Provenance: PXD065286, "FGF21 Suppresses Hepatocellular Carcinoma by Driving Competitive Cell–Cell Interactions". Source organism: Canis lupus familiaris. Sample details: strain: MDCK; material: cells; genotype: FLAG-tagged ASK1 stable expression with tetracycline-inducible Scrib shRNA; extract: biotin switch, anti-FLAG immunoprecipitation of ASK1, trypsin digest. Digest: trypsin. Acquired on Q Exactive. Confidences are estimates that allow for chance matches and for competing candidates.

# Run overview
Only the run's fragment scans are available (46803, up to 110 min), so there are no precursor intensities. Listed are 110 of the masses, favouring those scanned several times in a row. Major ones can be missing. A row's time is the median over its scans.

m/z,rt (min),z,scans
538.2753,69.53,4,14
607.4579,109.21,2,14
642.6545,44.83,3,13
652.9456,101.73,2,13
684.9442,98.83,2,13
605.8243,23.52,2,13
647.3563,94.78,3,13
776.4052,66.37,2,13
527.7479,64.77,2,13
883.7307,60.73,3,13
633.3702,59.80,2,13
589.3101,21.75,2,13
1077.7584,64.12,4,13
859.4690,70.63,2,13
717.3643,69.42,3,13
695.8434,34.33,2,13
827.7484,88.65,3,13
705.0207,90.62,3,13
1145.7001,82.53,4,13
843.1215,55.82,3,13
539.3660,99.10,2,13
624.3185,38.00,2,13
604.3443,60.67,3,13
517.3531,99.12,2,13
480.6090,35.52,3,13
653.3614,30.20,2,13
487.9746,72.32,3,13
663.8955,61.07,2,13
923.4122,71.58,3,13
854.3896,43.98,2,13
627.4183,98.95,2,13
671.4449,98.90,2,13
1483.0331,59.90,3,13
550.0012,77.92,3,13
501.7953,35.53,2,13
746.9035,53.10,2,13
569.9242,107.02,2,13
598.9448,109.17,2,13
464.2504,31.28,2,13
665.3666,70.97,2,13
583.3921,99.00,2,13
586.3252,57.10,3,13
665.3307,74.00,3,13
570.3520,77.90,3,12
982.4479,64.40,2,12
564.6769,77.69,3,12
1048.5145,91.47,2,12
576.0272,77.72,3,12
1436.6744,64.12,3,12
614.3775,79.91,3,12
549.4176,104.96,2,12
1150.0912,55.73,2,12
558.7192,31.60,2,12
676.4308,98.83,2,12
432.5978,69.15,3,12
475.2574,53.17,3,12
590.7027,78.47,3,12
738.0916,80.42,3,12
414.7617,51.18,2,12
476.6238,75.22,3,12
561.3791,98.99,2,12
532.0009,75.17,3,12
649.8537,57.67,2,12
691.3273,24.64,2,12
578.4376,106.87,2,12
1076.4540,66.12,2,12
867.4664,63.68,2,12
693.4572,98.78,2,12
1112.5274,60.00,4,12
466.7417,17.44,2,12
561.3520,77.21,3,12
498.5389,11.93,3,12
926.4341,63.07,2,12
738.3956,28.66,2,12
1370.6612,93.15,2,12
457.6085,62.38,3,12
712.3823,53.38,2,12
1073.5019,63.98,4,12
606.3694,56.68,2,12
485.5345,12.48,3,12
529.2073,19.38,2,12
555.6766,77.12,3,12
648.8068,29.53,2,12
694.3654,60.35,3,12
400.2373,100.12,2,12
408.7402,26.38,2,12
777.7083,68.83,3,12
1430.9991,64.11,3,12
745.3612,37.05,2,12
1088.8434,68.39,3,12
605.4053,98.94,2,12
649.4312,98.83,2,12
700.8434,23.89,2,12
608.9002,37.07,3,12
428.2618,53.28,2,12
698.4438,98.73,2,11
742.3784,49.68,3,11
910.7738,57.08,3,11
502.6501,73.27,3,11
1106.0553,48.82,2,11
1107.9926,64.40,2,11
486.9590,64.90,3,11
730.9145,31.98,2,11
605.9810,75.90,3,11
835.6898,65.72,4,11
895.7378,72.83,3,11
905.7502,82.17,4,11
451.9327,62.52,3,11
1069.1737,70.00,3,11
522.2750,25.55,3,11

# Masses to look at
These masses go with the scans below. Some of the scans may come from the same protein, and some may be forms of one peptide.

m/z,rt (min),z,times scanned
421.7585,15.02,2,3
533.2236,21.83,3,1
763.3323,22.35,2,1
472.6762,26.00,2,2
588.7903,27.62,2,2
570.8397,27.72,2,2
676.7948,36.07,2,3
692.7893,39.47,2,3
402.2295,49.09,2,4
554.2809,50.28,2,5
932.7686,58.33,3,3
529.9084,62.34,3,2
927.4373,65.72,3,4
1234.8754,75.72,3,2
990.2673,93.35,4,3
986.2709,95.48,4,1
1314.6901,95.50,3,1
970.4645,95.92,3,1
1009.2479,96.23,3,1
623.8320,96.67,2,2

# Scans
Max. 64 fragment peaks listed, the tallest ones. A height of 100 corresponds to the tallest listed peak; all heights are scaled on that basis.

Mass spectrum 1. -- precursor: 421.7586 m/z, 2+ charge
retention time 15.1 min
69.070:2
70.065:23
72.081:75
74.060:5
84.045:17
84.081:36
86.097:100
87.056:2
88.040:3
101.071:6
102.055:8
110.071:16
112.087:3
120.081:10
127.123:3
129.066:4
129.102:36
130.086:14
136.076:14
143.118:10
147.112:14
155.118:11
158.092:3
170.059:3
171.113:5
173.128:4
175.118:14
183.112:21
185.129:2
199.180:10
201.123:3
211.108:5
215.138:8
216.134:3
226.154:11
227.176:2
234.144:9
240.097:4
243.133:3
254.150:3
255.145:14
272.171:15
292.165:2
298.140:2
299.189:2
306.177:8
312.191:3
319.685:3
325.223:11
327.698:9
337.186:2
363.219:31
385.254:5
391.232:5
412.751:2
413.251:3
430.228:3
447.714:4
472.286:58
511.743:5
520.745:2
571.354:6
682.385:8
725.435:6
Peak annotations: {"Imm-P": 70.065, "Imm-V": 72.081, "Imm-T": 74.060, "Imm-L/I": 86.097, "Imm-R-NH3": 112.087, "a2": 143.118, "y1-NH3": 158.092, "b2": 171.113, "internal TV-CO": 173.128, "y1": 175.118, "internal TV-H2O": 183.112, "internal TV": 201.123, "b3-H2O": 254.150, "y2-NH3": 255.145, "y2": 272.171, "y6-H2O²⁺": 327.698, "y7-H2O²⁺": 363.219, "y3": 385.254, "parent-H2O²⁺": 412.751, "y4": 472.286, "y7-H2O": 725.435}
Likeliest peptide: VATVSLPR
ID confidence: more likely than not

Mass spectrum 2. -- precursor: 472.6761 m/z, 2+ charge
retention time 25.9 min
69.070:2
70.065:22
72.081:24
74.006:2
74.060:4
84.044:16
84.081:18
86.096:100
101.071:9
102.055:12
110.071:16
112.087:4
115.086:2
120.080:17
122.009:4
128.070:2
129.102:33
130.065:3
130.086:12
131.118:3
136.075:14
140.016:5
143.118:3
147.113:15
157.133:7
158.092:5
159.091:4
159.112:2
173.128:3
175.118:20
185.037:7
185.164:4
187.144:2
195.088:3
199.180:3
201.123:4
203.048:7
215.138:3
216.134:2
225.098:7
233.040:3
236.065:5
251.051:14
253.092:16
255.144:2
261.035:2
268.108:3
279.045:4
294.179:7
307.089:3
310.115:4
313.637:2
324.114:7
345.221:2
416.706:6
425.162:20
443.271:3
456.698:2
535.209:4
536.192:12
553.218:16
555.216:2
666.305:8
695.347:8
Peak annotations: {"Imm-T": 74.060, "Imm-E-H2O": 84.044, "Imm-L/I": 86.096, "Imm-Q": 101.071, "a1": 102.055, "Imm-R-NH3": 112.087, "y1-NH3": 158.092, "y1": 175.118, "a2": 251.051, "b2-H2O": 261.035, "y4-H2O²⁺": 268.108, "b2": 279.045, "y2-NH3": 307.089, "y2": 324.114, "y3": 425.162, "y4-H2O": 535.209, "y4-NH3": 536.192, "y4": 553.218, "y5": 666.305}
Likeliest peptide: EC[+45.9877]LQTC[+45.9877]R
ID confidence: highly likely

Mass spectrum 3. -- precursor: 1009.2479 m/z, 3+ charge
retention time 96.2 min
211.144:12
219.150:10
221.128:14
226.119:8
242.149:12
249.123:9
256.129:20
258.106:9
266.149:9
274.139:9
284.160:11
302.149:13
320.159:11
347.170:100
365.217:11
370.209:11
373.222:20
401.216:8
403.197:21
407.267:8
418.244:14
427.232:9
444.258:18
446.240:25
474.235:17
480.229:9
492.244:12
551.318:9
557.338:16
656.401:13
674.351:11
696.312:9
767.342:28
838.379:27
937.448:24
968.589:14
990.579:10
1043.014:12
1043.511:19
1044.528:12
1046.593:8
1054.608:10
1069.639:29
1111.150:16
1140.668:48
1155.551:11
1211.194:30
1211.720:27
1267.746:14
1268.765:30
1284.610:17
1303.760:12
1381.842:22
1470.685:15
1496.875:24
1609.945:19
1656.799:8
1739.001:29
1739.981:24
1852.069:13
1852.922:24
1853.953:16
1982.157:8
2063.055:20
Peak annotations: {"internal TF-CO": 221.128, "internal LQ": 242.149, "internal TF": 249.123, "b3-H2O": 256.129, "b3": 274.139, "internal ATF-H2O": 302.149, "internal ATF": 320.159, "internal LQQ": 370.209, "y3": 373.222, "b4-H2O": 403.197, "y4-NH3": 427.232, "y4": 444.258, "b5-H2O": 474.235, "b5": 492.244, "y5": 557.338, "y6": 656.401, "b7-H2O": 674.351, "y9": 968.589, "y18²⁺": 990.579, "b10": 1046.593, "y19²⁺": 1054.608, "y10": 1069.639, "y20²⁺": 1111.150, "y11": 1140.668, "y22²⁺": 1211.194, "y23²⁺": 1267.746, "y12": 1268.765, "y13": 1381.842, "y14": 1496.875, "y15": 1609.945, "y16": 1739.001, "b16-H2O": 1739.981, "y17": 1852.069}
Likeliest peptide: TATFAISILQQIELDLKATQALVLAPTR
ID confidence: almost certain

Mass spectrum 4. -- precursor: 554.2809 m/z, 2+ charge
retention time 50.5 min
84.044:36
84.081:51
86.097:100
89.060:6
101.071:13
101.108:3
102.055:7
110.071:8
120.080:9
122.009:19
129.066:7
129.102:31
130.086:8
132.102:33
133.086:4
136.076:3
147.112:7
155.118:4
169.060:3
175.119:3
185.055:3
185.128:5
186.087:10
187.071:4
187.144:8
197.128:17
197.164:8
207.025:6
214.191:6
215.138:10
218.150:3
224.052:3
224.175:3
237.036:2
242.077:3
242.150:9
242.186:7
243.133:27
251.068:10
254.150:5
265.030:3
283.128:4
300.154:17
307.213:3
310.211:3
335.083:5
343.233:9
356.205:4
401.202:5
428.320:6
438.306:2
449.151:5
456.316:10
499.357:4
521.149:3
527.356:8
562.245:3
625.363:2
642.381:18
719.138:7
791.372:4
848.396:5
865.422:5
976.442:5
Peak annotations: {"Imm-Q-NH3": 84.044, "Imm-K-NH3": 84.081, "Imm-L/I": 86.097, "Imm-Q": 101.071, "a1": 101.108, "y1": 132.102, "internal IA": 185.128, "internal GQ": 186.087, "internal AD": 187.071, "internal IT-CO": 187.144, "internal IT-H2O": 197.128, "internal C[+45.9877]G": 207.025, "a2": 214.191, "internal IT": 215.138, "b2-H2O": 224.175, "internal DC[+45.9877]-CO": 237.036, "y2-H2O": 242.150, "b2": 242.186, "y2-NH3": 243.133, "internal DC[+45.9877]": 265.030, "y3-NH3": 300.154, "internal C[+45.9877]GQ": 335.083, "b3": 343.233, "internal TIAD": 401.202, "a4": 428.320, "b4-H2O": 438.306, "y4-NH3": 449.151, "b4": 456.316, "a5": 499.357, "b5": 527.356, "b6-NH3": 625.363, "b6": 642.381, "b7": 791.372, "b8": 848.396}
Likeliest peptide: KITIADC[+45.9877]GQI
ID confidence: highly likely

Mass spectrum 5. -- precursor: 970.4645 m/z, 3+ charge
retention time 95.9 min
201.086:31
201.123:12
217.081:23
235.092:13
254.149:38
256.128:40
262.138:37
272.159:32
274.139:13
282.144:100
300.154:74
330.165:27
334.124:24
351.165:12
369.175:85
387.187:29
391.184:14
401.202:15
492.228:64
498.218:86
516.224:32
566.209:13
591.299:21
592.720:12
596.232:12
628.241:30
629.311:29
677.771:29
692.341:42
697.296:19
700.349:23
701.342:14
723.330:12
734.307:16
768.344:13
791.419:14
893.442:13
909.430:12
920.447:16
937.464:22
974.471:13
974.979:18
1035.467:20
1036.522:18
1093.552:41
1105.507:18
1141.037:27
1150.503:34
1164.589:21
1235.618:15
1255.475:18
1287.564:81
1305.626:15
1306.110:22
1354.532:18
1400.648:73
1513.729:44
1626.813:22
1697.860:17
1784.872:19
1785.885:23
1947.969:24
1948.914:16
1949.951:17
Peak annotations: {"b2": 201.086, "internal VT": 201.123, "internal SE": 217.081, "internal SVS-H2O": 256.128, "y2": 262.138, "a3": 272.159, "internal SVS": 274.139, "b3-H2O": 282.144, "b3": 300.154, "internal SEL": 330.165, "internal LAC[+45.9877]": 334.124, "b4-H2O": 369.175, "b4": 387.187, "y3": 391.184, "internal SELA": 401.202, "y4": 492.228, "b5-H2O": 498.218, "b5": 516.224, "y5": 591.299, "b6": 629.311, "y6": 692.341, "b7": 700.349, "y7": 791.419, "y8": 920.447, "y17²⁺": 974.471, "y17²⁺ isotope": 974.979, "y9": 1035.467, "y19²⁺": 1105.507, "y20²⁺": 1141.037, "y10": 1150.503, "y11": 1287.564, "y23²⁺": 1305.626, "y12": 1400.648, "y13": 1513.729, "y14": 1626.813, "y15": 1697.860, "y16": 1784.872, "y16 isotope": 1785.885, "y17": 1947.969}
Likeliest peptide: [+42.0106]-ASVSELAC[+45.9877]IYSALILHDDEVTVTEDK
ID confidence: highly likely

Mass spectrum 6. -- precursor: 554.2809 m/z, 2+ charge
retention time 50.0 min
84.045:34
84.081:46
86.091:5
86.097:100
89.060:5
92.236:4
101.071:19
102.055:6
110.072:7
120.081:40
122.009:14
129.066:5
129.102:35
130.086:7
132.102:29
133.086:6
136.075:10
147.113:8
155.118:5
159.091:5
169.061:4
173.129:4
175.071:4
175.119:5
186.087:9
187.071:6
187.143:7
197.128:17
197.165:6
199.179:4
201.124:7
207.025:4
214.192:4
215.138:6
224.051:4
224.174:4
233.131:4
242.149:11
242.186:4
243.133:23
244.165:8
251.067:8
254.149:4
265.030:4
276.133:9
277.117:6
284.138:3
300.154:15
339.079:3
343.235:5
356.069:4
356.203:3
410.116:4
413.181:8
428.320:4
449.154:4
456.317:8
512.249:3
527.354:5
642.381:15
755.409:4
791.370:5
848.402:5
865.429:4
Same precursor as scan 4 and at about the same time. The peaks in common include that scan's b2, b3, b4, b5, b6, b7, b8 and y1.
Peak annotations: {"Imm-Q-NH3": 84.045, "Imm-K-NH3": 84.081, "Imm-L/I": 86.097, "Imm-Q": 101.071, "y1": 132.102, "a2": 214.192, "b2-H2O": 224.174, "y2-H2O": 242.149, "b2": 242.186, "y2-NH3": 243.133, "y3-NH3": 300.154, "b3": 343.235, "a4": 428.320, "y4-NH3": 449.154, "b4": 456.317, "b5": 527.354, "b6": 642.381, "b7": 791.370, "b8": 848.402}
Likeliest peptide: KITIADC[+45.9877]GQI
ID confidence: highly likely

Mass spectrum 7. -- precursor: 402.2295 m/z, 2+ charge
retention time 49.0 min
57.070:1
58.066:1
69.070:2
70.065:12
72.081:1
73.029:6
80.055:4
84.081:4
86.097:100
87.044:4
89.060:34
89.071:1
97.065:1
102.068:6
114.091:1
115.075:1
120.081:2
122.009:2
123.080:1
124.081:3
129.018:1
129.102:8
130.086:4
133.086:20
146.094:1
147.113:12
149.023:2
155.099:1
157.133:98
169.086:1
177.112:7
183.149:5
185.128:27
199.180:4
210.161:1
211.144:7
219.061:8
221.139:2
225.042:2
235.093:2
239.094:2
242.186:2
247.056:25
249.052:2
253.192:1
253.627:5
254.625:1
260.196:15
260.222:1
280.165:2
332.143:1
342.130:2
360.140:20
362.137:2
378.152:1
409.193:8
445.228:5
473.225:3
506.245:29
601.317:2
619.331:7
Peak annotations: {"Imm-P": 70.065, "Imm-K-NH3": 84.081, "Imm-L/I": 86.097, "y1-H2O": 129.102, "y1-NH3": 130.086, "y1": 147.113, "a2": 157.133, "internal LP-CO": 183.149, "b2": 185.128, "internal LP": 211.144, "internal PC[+45.9877]-CO": 219.061, "y2-H2O": 242.186, "internal PC[+45.9877]": 247.056, "y4²⁺": 253.627, "y2": 260.196, "internal LPC[+45.9877]": 360.140, "y3": 409.193, "internal ILPC[+45.9877]": 473.225, "y4": 506.245, "y5": 619.331}
Likeliest peptide: AILPC[+45.9877]IK
ID confidence: about even
Runners-up: AIIPC[+45.9877]IK (less likely)
Leucine and isoleucine cannot be told apart here.

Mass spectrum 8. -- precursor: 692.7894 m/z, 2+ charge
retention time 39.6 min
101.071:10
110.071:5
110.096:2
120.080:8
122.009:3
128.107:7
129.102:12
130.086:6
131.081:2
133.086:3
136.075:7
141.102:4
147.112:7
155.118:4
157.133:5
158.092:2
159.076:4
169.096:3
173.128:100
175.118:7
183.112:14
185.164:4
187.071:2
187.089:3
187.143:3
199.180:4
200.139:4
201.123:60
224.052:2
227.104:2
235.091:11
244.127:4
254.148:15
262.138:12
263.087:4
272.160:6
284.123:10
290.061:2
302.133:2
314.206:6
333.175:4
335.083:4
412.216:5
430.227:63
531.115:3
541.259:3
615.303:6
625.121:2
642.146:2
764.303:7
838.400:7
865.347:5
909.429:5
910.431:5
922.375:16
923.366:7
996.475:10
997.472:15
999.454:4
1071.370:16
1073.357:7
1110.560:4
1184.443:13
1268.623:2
Peak annotations: {"Imm-Q": 101.071, "y1-H2O": 129.102, "y1-NH3": 130.086, "internal GT-CO": 131.081, "internal PA-CO": 141.102, "y1": 147.112, "internal GT": 159.076, "internal PA": 169.096, "a2": 173.128, "b2-H2O": 183.112, "internal AD": 187.071, "b2": 201.123, "internal LC[+45.9877]-CO": 235.091, "y2-H2O": 244.127, "y2": 262.138, "internal LC[+45.9877]": 263.087, "internal PAD": 284.123, "b3": 314.206, "y3": 333.175, "internal C[+45.9877]GQ": 335.083, "y4-H2O": 412.216, "y4": 430.227, "y5-NH3": 541.259, "y6": 615.303, "y7": 764.303, "y8": 865.347, "y9": 922.375, "y10": 1071.370, "y11": 1184.443}
Likeliest peptide: TVLC[+45.9877]GTC[+45.9877]GQPADK
ID confidence: highly likely

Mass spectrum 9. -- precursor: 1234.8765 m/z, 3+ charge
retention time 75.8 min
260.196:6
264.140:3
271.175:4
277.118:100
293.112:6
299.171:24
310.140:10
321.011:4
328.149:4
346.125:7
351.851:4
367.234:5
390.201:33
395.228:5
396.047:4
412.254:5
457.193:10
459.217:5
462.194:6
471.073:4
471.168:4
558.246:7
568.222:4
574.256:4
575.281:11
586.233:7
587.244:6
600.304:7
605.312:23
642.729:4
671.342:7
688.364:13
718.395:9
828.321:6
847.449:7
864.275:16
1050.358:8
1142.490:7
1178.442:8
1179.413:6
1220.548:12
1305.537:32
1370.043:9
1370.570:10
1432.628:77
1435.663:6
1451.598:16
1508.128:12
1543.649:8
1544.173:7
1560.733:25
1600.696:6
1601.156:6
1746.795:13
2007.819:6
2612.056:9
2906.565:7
Peak annotations: {"y2": 260.196, "b2": 277.118, "internal YE": 293.112, "internal INA": 299.171, "internal EPT-H2O": 310.140, "internal EPT": 328.149, "internal SEE": 346.125, "b3": 390.201, "internal IINA": 412.254, "internal EPTE": 457.193, "internal PDEE": 471.168, "internal PTEEE": 586.233, "b5-NH3": 600.304, "y5": 605.312, "b6-NH3": 671.342, "b6": 688.364, "y6": 718.395, "y10": 1220.548, "y21²⁺": 1305.537, "y12": 1432.628, "y23²⁺": 1451.598, "y24²⁺": 1508.128, "y25²⁺": 1543.649, "y13": 1560.733, "y14": 1746.795, "y16-NH3": 2007.819}
Likeliest peptide: FEIINAIYEPTEEEC[+45.9877]EWKPDEEDEISEELK
ID confidence: highly likely

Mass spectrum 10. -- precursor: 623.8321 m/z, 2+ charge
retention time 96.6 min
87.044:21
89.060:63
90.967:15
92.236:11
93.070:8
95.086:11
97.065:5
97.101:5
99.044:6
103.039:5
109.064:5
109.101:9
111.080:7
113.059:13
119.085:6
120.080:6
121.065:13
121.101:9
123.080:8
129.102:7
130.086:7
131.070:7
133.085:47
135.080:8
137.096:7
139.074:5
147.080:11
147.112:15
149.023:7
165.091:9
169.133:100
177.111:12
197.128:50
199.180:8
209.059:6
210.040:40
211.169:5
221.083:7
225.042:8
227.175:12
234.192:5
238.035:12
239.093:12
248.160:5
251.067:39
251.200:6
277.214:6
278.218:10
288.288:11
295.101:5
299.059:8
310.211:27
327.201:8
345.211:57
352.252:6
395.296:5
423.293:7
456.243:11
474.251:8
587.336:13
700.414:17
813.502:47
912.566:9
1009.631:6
Peak annotations: none made
Likeliest peptide: no confident match

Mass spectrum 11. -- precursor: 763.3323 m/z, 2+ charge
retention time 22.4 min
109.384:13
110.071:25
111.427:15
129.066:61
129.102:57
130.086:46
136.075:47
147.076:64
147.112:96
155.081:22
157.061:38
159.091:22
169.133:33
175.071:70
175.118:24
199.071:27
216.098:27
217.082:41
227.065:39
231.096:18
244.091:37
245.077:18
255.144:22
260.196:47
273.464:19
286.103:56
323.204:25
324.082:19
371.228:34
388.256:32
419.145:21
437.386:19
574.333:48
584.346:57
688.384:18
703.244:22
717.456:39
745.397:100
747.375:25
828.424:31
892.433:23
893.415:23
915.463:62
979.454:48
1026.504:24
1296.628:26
Peak annotations: {"y1-H2O": 129.102, "y1-NH3": 130.086, "a2": 147.076, "y1": 147.112, "b2-H2O": 157.061, "Imm-W": 159.091, "b2": 175.071, "internal SE-H2O": 199.071, "internal QS": 216.098, "internal SE": 217.082, "internal ED-H2O": 227.065, "internal DQ": 244.091, "internal ED": 245.077, "y2": 260.196, "b3-H2O": 286.103, "y3-NH3": 371.228, "y3": 388.256, "b4": 419.145, "y4": 574.333, "y5": 688.384, "y6": 745.397, "y7": 892.433, "y8-CH4SO": 915.463, "y8": 979.454}
Likeliest peptide: SSEDQSM[+15.9949]GNWQIK
ID confidence: almost certain

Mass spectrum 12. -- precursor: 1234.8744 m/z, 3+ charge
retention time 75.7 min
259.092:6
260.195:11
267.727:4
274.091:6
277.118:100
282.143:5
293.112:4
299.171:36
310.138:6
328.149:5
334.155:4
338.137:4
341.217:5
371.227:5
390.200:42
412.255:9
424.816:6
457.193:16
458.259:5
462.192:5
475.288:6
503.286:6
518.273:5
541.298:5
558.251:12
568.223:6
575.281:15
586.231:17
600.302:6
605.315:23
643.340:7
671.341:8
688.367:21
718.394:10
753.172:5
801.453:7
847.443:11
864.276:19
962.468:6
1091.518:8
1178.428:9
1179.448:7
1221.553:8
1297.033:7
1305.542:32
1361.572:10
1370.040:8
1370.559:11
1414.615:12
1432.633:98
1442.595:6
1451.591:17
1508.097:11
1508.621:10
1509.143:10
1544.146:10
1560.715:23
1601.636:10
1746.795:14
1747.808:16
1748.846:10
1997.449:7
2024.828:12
The same precursor as scan 9 and at about the same time. The peaks in common include scan 9's y2, y5, y6, y12, y13, y14, y21²⁺ and y23²⁺.
Peak annotations: {"internal EE": 259.092, "y2": 260.195, "b2": 277.118, "internal YE": 293.112, "internal INA": 299.171, "internal EPT-H2O": 310.138, "internal EPT": 328.149, "internal IIN": 341.217, "y3-H2O": 371.227, "b3": 390.200, "internal IINA": 412.255, "internal EPTE": 457.193, "a4": 475.288, "b4": 503.286, "y4": 518.273, "internal PTEEE": 586.231, "b5-NH3": 600.302, "y5": 605.315, "b6-NH3": 671.341, "b6": 688.367, "y6": 718.394, "b7": 801.453, "y7": 847.443, "y8": 962.468, "y9": 1091.518, "y21-NH3²⁺": 1297.033, "y21²⁺": 1305.542, "y22-NH3²⁺": 1361.572, "y22²⁺": 1370.040, "y12-H2O": 1414.615, "y12": 1432.633, "y23-H2O²⁺": 1442.595, "y23²⁺": 1451.591, "y13": 1560.715, "y14": 1746.795, "y14 isotope": 1747.808, "y16": 2024.828}
Likeliest peptide: FEIINAIYEPTEEEC[+45.9877]EWKPDEEDEISEELK
ID confidence: highly likely

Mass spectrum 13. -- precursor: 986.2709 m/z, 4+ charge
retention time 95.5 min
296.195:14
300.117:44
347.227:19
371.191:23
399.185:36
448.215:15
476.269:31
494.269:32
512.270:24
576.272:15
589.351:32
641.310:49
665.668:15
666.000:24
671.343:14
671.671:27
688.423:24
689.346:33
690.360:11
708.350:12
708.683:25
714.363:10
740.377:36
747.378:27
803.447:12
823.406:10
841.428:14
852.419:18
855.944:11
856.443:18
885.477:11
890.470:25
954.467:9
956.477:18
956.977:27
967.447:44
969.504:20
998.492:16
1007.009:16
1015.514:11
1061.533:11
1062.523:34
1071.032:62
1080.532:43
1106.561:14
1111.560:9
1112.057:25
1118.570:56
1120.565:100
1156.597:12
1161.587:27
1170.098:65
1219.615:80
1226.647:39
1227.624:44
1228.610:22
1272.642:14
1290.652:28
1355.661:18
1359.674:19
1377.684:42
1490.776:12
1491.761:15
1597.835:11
Peak annotations: {"internal PSD": 300.117, "y3": 347.227, "internal PSDV": 399.185, "b4": 448.215, "y4": 476.269, "y9²⁺": 494.269, "internal PSDVL": 512.270, "b5": 576.272, "y5": 589.351, "internal PSDVLE": 641.310, "b6-H2O": 671.343, "b17³⁺": 671.671, "y6": 688.423, "y13²⁺": 689.346, "b18³⁺": 714.363, "b19³⁺": 747.378, "y7": 803.447, "b7": 852.419, "b14²⁺": 855.944, "b14²⁺ isotope": 856.443, "y8": 890.470, "b16²⁺": 956.477, "b16²⁺ isotope": 956.977, "b8": 967.447, "b17-NH3²⁺": 998.492, "b17²⁺": 1007.009, "b9-H2O": 1062.523, "b18²⁺": 1071.032, "b9": 1080.532, "b19-H2O²⁺": 1111.560, "b19-NH3²⁺": 1112.057, "y10": 1118.570, "b19²⁺": 1120.565, "b20-NH3²⁺": 1161.587, "b20²⁺": 1170.098, "y11": 1219.615, "b21²⁺": 1226.647, "y12-H2O": 1272.642, "y12": 1290.652, "b11": 1355.661, "y13-H2O": 1359.674, "y13": 1377.684, "y14": 1490.776}
Likeliest peptide: GFKDQIYDIFQKLNSNTQVVLLSATMPSDVLEVTK
ID confidence: almost certain

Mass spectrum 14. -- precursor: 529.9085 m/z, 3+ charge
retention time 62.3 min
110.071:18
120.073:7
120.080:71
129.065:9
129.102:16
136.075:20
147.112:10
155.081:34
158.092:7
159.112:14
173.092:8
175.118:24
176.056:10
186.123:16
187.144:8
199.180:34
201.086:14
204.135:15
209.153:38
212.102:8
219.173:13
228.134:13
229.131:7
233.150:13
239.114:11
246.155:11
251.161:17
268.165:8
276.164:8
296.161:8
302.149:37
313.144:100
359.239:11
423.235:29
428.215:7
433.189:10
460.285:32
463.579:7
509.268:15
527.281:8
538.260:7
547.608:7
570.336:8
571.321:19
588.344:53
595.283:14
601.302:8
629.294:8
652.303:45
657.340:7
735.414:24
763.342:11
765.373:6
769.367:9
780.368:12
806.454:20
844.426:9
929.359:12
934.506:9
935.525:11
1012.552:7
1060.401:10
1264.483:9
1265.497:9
Peak annotations: {"Imm-F": 120.080, "y1-NH3": 158.092, "y1": 175.118, "a2": 199.180, "internal IPG": 268.165, "y2": 276.164, "internal PGF": 302.149, "y3": 423.235, "internal PGFM": 433.189, "y4": 538.260, "y5": 595.283, "y6": 652.303, "y7-NH3": 763.342, "y7": 780.368, "y8": 929.359, "y9": 1060.401, "y11": 1264.483, "y11 isotope": 1265.497}
Likeliest peptide: IIPGFMC[+45.9877]QGGDFTR
ID confidence: highly likely
Apparently also in the isolation window: EAINVEQAFQTIAR (3+, m/z 530.61): b2 201.086, y2 246.155, y3 359.239, b4 428.215, y4 460.285, b5 527.281, y5 588.344, y6 735.414, y7 806.454, y8 934.506

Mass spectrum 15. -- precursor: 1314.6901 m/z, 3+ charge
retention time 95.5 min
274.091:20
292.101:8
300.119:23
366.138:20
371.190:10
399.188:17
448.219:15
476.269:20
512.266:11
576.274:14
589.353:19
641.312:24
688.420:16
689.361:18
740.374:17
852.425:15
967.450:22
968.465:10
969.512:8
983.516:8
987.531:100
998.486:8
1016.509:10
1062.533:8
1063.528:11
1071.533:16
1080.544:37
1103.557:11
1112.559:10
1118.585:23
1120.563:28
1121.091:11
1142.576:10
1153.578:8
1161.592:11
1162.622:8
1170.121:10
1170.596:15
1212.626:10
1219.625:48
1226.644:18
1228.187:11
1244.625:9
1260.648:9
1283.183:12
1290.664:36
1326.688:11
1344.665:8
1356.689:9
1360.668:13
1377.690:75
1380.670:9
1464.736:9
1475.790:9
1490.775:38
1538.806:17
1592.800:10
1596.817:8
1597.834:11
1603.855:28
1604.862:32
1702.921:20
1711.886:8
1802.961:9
The same neutral mass as scan 13, at another charge and at about the same time. Shared peaks include scan 13's y4, y5, y6, y10, y11, y12, y13 and y14.
Peak annotations: {"internal PSD": 300.119, "internal PSDV": 399.188, "b4": 448.219, "y4": 476.269, "internal PSDVL": 512.266, "b5": 576.274, "y5": 589.353, "internal PSDVLE": 641.312, "y6": 688.420, "b6": 689.361, "b7": 852.425, "b8": 967.450, "y9-H2O": 969.512, "y9": 987.531, "b17-NH3²⁺": 998.486, "b9-H2O": 1062.533, "b9": 1080.544, "y10": 1118.585, "b19²⁺": 1120.563, "b20-NH3²⁺": 1161.592, "y11": 1219.625, "b21²⁺": 1226.644, "b22²⁺": 1283.183, "y12": 1290.664, "b23²⁺": 1326.688, "y13-NH3": 1360.668, "y13": 1377.690, "y14": 1490.775, "b13": 1596.817, "b13 isotope": 1597.834, "y15": 1603.855, "y15 isotope": 1604.862, "y16": 1702.921}
Likeliest peptide: GFKDQIYDIFQKLNSNTQVVLLSATMPSDVLEVTK
ID confidence: almost certain

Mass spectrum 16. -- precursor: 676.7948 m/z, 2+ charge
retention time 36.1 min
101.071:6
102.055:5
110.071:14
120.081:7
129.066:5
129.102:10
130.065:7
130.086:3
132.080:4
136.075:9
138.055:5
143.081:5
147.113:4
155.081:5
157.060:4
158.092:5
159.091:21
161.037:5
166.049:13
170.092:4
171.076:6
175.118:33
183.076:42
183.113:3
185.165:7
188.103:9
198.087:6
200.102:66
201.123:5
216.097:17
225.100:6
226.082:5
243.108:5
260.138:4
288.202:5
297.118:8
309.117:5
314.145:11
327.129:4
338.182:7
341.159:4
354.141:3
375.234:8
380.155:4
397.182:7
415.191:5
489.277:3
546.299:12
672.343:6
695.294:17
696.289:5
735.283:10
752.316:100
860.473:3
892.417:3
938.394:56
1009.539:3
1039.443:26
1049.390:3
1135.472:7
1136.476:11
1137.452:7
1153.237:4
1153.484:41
Peak annotations: {"Imm-Q": 101.071, "y1-NH3": 158.092, "Imm-W": 159.091, "y1": 175.118, "b2-NH3": 183.076, "internal SL-H2O": 183.113, "internal NT-CO": 188.103, "internal NT-H2O": 198.087, "b2": 200.102, "internal SL": 201.123, "internal NT": 216.097, "internal QN": 243.108, "y2": 288.202, "b3-NH3": 297.118, "b3": 314.145, "y3": 375.234, "b4-H2O": 397.182, "b4": 415.191, "y4": 489.277, "y5": 546.299, "y6": 695.294, "y7-NH3": 735.283, "y7": 752.316, "y8": 938.394, "y9": 1039.443, "y10-H2O": 1135.472, "y10": 1153.484}
Likeliest peptide: AQNTWGC[+45.9877]GNSLR
ID confidence: highly likely

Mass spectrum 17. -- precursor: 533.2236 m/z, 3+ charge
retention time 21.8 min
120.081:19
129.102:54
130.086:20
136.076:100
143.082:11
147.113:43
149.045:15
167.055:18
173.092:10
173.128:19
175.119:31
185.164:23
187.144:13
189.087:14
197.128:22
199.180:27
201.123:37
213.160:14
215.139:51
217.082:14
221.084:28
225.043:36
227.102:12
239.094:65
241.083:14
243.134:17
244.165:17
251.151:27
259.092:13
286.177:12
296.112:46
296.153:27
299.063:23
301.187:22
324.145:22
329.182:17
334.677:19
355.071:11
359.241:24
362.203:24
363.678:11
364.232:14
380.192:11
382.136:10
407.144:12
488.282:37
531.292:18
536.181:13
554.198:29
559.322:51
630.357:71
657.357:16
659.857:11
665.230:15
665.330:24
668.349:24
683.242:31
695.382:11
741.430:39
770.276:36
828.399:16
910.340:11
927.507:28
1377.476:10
Peak annotations: {"y1-H2O": 129.102, "y1-NH3": 130.086, "Imm-Y": 136.076, "y1": 147.113, "a2": 199.180, "y2": 296.112, "internal IHE": 380.192, "internal HED": 382.136, "y3-H2O": 407.144, "y4": 554.198, "y5-H2O": 665.230, "b6": 665.330, "y5": 683.242, "y6": 770.276, "b7": 828.399}
Likeliest peptide: IIHEDGYSEEEC[+45.9877]K
ID confidence: highly likely

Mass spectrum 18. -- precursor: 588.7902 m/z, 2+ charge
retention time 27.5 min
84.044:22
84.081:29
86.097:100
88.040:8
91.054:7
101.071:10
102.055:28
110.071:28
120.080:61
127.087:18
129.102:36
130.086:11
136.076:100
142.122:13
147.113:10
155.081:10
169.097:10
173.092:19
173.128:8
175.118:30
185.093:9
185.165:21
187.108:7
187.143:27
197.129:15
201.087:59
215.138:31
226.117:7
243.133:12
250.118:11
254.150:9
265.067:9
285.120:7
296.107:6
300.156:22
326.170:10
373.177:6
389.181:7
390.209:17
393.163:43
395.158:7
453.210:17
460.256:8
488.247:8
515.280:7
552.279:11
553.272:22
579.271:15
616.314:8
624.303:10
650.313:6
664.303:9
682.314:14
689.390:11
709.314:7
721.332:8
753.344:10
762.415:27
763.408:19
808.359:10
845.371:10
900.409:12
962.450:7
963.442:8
Peak annotations: {"Imm-K-NH3": 84.081, "Imm-L/I": 86.097, "y1-H2O": 129.102, "y1-NH3": 130.086, "y1": 147.113, "a2": 187.143, "b2-H2O": 197.129, "b2": 215.138, "b3-H2O": 254.150, "y2": 296.107, "y3": 393.163, "y9²⁺": 453.210, "y6": 664.303, "y7": 721.332, "y8": 808.359, "y10": 962.450}
Likeliest peptide: ITGPSGTAVPC[+45.9877]K
ID confidence: highly likely

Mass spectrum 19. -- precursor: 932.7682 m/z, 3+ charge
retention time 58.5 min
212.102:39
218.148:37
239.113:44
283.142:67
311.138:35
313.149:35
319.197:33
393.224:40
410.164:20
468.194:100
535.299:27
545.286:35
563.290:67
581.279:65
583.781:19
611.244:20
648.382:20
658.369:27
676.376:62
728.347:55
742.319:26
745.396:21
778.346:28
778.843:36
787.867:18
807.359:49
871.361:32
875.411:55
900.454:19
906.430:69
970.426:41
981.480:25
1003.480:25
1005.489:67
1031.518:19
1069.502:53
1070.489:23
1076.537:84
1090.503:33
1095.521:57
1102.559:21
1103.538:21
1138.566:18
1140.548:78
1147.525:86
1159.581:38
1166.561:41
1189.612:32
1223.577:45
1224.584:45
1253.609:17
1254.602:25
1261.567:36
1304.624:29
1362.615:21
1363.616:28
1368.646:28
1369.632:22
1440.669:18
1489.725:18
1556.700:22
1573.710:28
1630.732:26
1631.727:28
Peak annotations: {"internal PN": 212.102, "y2": 218.148, "b2": 239.113, "internal PNT": 313.149, "y3": 319.197, "y4": 468.194, "a6": 535.299, "b6-H2O": 545.286, "b6": 563.290, "y5": 581.279, "b12²⁺": 583.781, "a7": 648.382, "b7-H2O": 658.369, "b7": 676.376, "y6": 728.347, "b8-H2O": 745.396, "y14-H2O²⁺": 778.346, "y14-NH3²⁺": 778.843, "y15-NH3²⁺": 807.359, "y7": 875.411, "b10": 981.480, "y8": 1003.480, "b11-CH4SO": 1031.518, "y9": 1090.503, "b11": 1095.521, "b12-CH4SO": 1102.559, "a12": 1138.566, "y10": 1147.525, "b13-CH4SO": 1159.581, "b12": 1166.561, "b13": 1223.577, "b13 isotope": 1224.584, "y11": 1261.567, "y12": 1362.615, "y12 isotope": 1363.616, "y14": 1573.710, "y15": 1630.732, "y15 isotope": 1631.727}
Likeliest peptide: HTGPGILSM[+15.9949]ANAGPNTNGSQFFIC[+45.9877]TAK
ID confidence: highly likely
Apparently also in the isolation window: FYNADIAVVEM[+15.9949]SDAFR (2+, m/z 932.43): b2 311.138, y3 393.224, b5 611.244, y6 742.319, y7 871.361, y8 970.426, y9 1069.502, y11 1253.609, y12 1368.646

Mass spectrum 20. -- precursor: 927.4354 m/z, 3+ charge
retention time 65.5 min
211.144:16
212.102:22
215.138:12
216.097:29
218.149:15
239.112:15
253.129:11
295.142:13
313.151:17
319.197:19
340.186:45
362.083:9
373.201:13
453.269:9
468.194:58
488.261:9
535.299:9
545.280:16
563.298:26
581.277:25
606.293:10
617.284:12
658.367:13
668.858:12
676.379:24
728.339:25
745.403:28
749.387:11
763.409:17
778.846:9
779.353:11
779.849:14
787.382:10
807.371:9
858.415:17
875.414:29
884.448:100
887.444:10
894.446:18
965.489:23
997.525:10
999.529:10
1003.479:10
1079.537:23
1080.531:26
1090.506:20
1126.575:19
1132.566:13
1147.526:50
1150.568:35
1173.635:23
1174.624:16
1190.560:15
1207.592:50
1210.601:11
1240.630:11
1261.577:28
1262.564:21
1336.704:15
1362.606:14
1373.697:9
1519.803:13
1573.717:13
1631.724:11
Compared with scan 19, this peptide measures about 16.00 Da lighter. The peaks in common include scan 19's y6, y7, y8, y9, y10, y11, y12 and y14. Moved by the same mass: that scan's b10 to 965.489, b11 to 1079.537, b12 to 1150.568, b13 to 1207.592.
Peak annotations: {"internal PN": 212.102, "internal NT": 216.097, "y2": 218.149, "b2": 239.112, "internal FF": 295.142, "internal PNT": 313.151, "y3": 319.197, "b8-H2O²⁺": 373.201, "y4": 468.194, "a6": 535.299, "b6-H2O": 545.280, "b6": 563.298, "y5": 581.277, "b7-H2O": 658.367, "b7": 676.379, "y6": 728.339, "b8-H2O": 745.403, "b8": 763.409, "y14-NH3²⁺": 778.846, "y14-NH3²⁺ isotope": 779.353, "y14-NH3²⁺ 2nd isotope": 779.849, "y15-NH3²⁺": 807.371, "y7": 875.414, "b9": 894.446, "b10": 965.489, "y8": 1003.479, "b11": 1079.537, "b11 isotope": 1080.531, "y9": 1090.506, "b12-H2O": 1132.566, "y10": 1147.526, "b12": 1150.568, "b13-NH3": 1190.560, "b13": 1207.592, "y11": 1261.577, "y12": 1362.606, "y14": 1573.717}
Likeliest peptide: HTGPGILSMANAGPNTNGSQFFIC[+45.9877]TAK
ID confidence: highly likely

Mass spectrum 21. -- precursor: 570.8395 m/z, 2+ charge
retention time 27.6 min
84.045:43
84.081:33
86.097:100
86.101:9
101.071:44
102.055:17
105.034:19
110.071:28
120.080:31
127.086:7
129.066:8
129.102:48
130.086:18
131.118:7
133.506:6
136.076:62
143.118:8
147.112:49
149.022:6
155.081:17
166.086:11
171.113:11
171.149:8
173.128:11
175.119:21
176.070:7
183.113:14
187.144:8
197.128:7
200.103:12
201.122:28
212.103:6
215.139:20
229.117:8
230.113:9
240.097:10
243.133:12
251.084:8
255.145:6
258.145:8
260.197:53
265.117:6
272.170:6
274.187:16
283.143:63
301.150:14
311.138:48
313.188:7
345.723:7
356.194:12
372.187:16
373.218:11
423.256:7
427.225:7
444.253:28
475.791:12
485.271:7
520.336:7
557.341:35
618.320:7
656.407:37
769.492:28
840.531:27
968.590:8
Against scan 3, this peptide measures about 1885.06 Da lighter. Recurring here: that scan's y3, y4, y5, y6 and y9.
Peak annotations: {"Imm-Q-NH3": 84.045, "Imm-L/I": 86.097, "Imm-Q": 101.071, "b2-H2O": 155.081, "y1": 175.119, "b3-H2O": 283.143, "b3": 301.150, "internal QAL": 313.188, "y3-NH3": 356.194, "b4": 372.187, "y3": 373.218, "y4-NH3": 427.225, "y4": 444.253, "y9-H2O²⁺": 475.791, "b5": 485.271, "y5": 557.341, "y6": 656.407, "y7": 769.492, "y8": 840.531, "y9": 968.590}
Likeliest peptide: ATQALVLAPTR
ID confidence: almost certain

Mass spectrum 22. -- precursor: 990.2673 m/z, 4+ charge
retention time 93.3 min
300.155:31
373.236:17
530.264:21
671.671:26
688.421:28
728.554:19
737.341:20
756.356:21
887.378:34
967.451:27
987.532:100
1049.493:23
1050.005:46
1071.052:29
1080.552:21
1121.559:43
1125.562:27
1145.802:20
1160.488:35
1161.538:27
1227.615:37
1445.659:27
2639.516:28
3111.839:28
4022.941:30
Compared with scan 13, this peptide measures about 15.99 Da heavier. Recurring here: that scan's b8, b9, b17³⁺, b18²⁺ and y6.
Peak annotations: {"b17³⁺": 671.671, "y6": 688.421, "b8": 967.451, "y9": 987.532, "b18²⁺": 1071.052, "b9": 1080.552, "b10": 1227.615}
Likeliest peptide: GFKDQIYDIFQKLNSNTQVVLLSATM[+15.9949]PSDVLEVTK
ID confidence: about even

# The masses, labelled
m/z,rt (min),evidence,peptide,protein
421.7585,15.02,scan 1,VATVSLPR (uncertain),"Trypsin (P00761) of Sus scrofa, a contaminant, if the peptide is right"
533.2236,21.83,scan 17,IIHEDGYSEEEC[+45.9877]K,GNAI3
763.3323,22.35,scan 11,SSEDQSM[+15.9949]GNWQIK,LMNA
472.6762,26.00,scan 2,EC[+45.9877]LQTC[+45.9877]R,AMBP
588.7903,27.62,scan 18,ITGPSGTAVPC[+45.9877]K,FLNA
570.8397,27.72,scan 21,ATQALVLAPTR,EIF4A1
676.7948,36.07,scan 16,AQNTWGC[+45.9877]GNSLR,LMNA
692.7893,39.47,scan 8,TVLC[+45.9877]GTC[+45.9877]GQPADK,LMNA
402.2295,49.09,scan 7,AILPC[+45.9877]IK (I or L uncertain),EIF4A1
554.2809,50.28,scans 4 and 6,KITIADC[+45.9877]GQI,PPIA
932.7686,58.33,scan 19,HTGPGILSM[+15.9949]ANAGPNTNGSQFFIC[+45.9877]TAK,PPIA
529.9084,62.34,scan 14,IIPGFMC[+45.9877]QGGDFTR,PPIA
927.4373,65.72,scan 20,HTGPGILSMANAGPNTNGSQFFIC[+45.9877]TAK,PPIA
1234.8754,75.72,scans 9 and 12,FEIINAIYEPTEEEC[+45.9877]EWKPDEEDEISEELK,NAP1L1
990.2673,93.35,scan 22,GFKDQIYDIFQKLNSNTQVVLLSATM[+15.9949]PSDVLEVTK (uncertain),"EIF4A1, if the peptide is right"
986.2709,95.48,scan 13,GFKDQIYDIFQKLNSNTQVVLLSATMPSDVLEVTK,EIF4A1
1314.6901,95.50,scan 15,GFKDQIYDIFQKLNSNTQVVLLSATMPSDVLEVTK,EIF4A1
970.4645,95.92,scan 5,[+42.0106]-ASVSELAC[+45.9877]IYSALILHDDEVTVTEDK,RPLP1
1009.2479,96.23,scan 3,TATFAISILQQIELDLKATQALVLAPTR,EIF4A1
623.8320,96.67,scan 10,unlabelled,-

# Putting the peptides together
- Scans 3, 7, 13, 15 and 21: 4 peptides of RNA helicase (EIF4A1, A0A8C0NHT7). These scans cover residues 62-68, 83-110 and 191-225 of its 406 residues. Scan 22 may belong here too.
- Scans 4, 6, 14, 19 and 20: 3 peptides of Peptidyl-prolyl cis-trans isomerase (PPIA, A0A8C0MES4). These scans cover residues 56-69, 92-118 and 155-164 of its 164 residues.
- Scans 8, 11 and 16: 3 peptides of Prelamin-A/C (LMNA, A0A8C0TCD0). These scans cover residues 459-471, 517-528 and 586-598 of its 665 residues.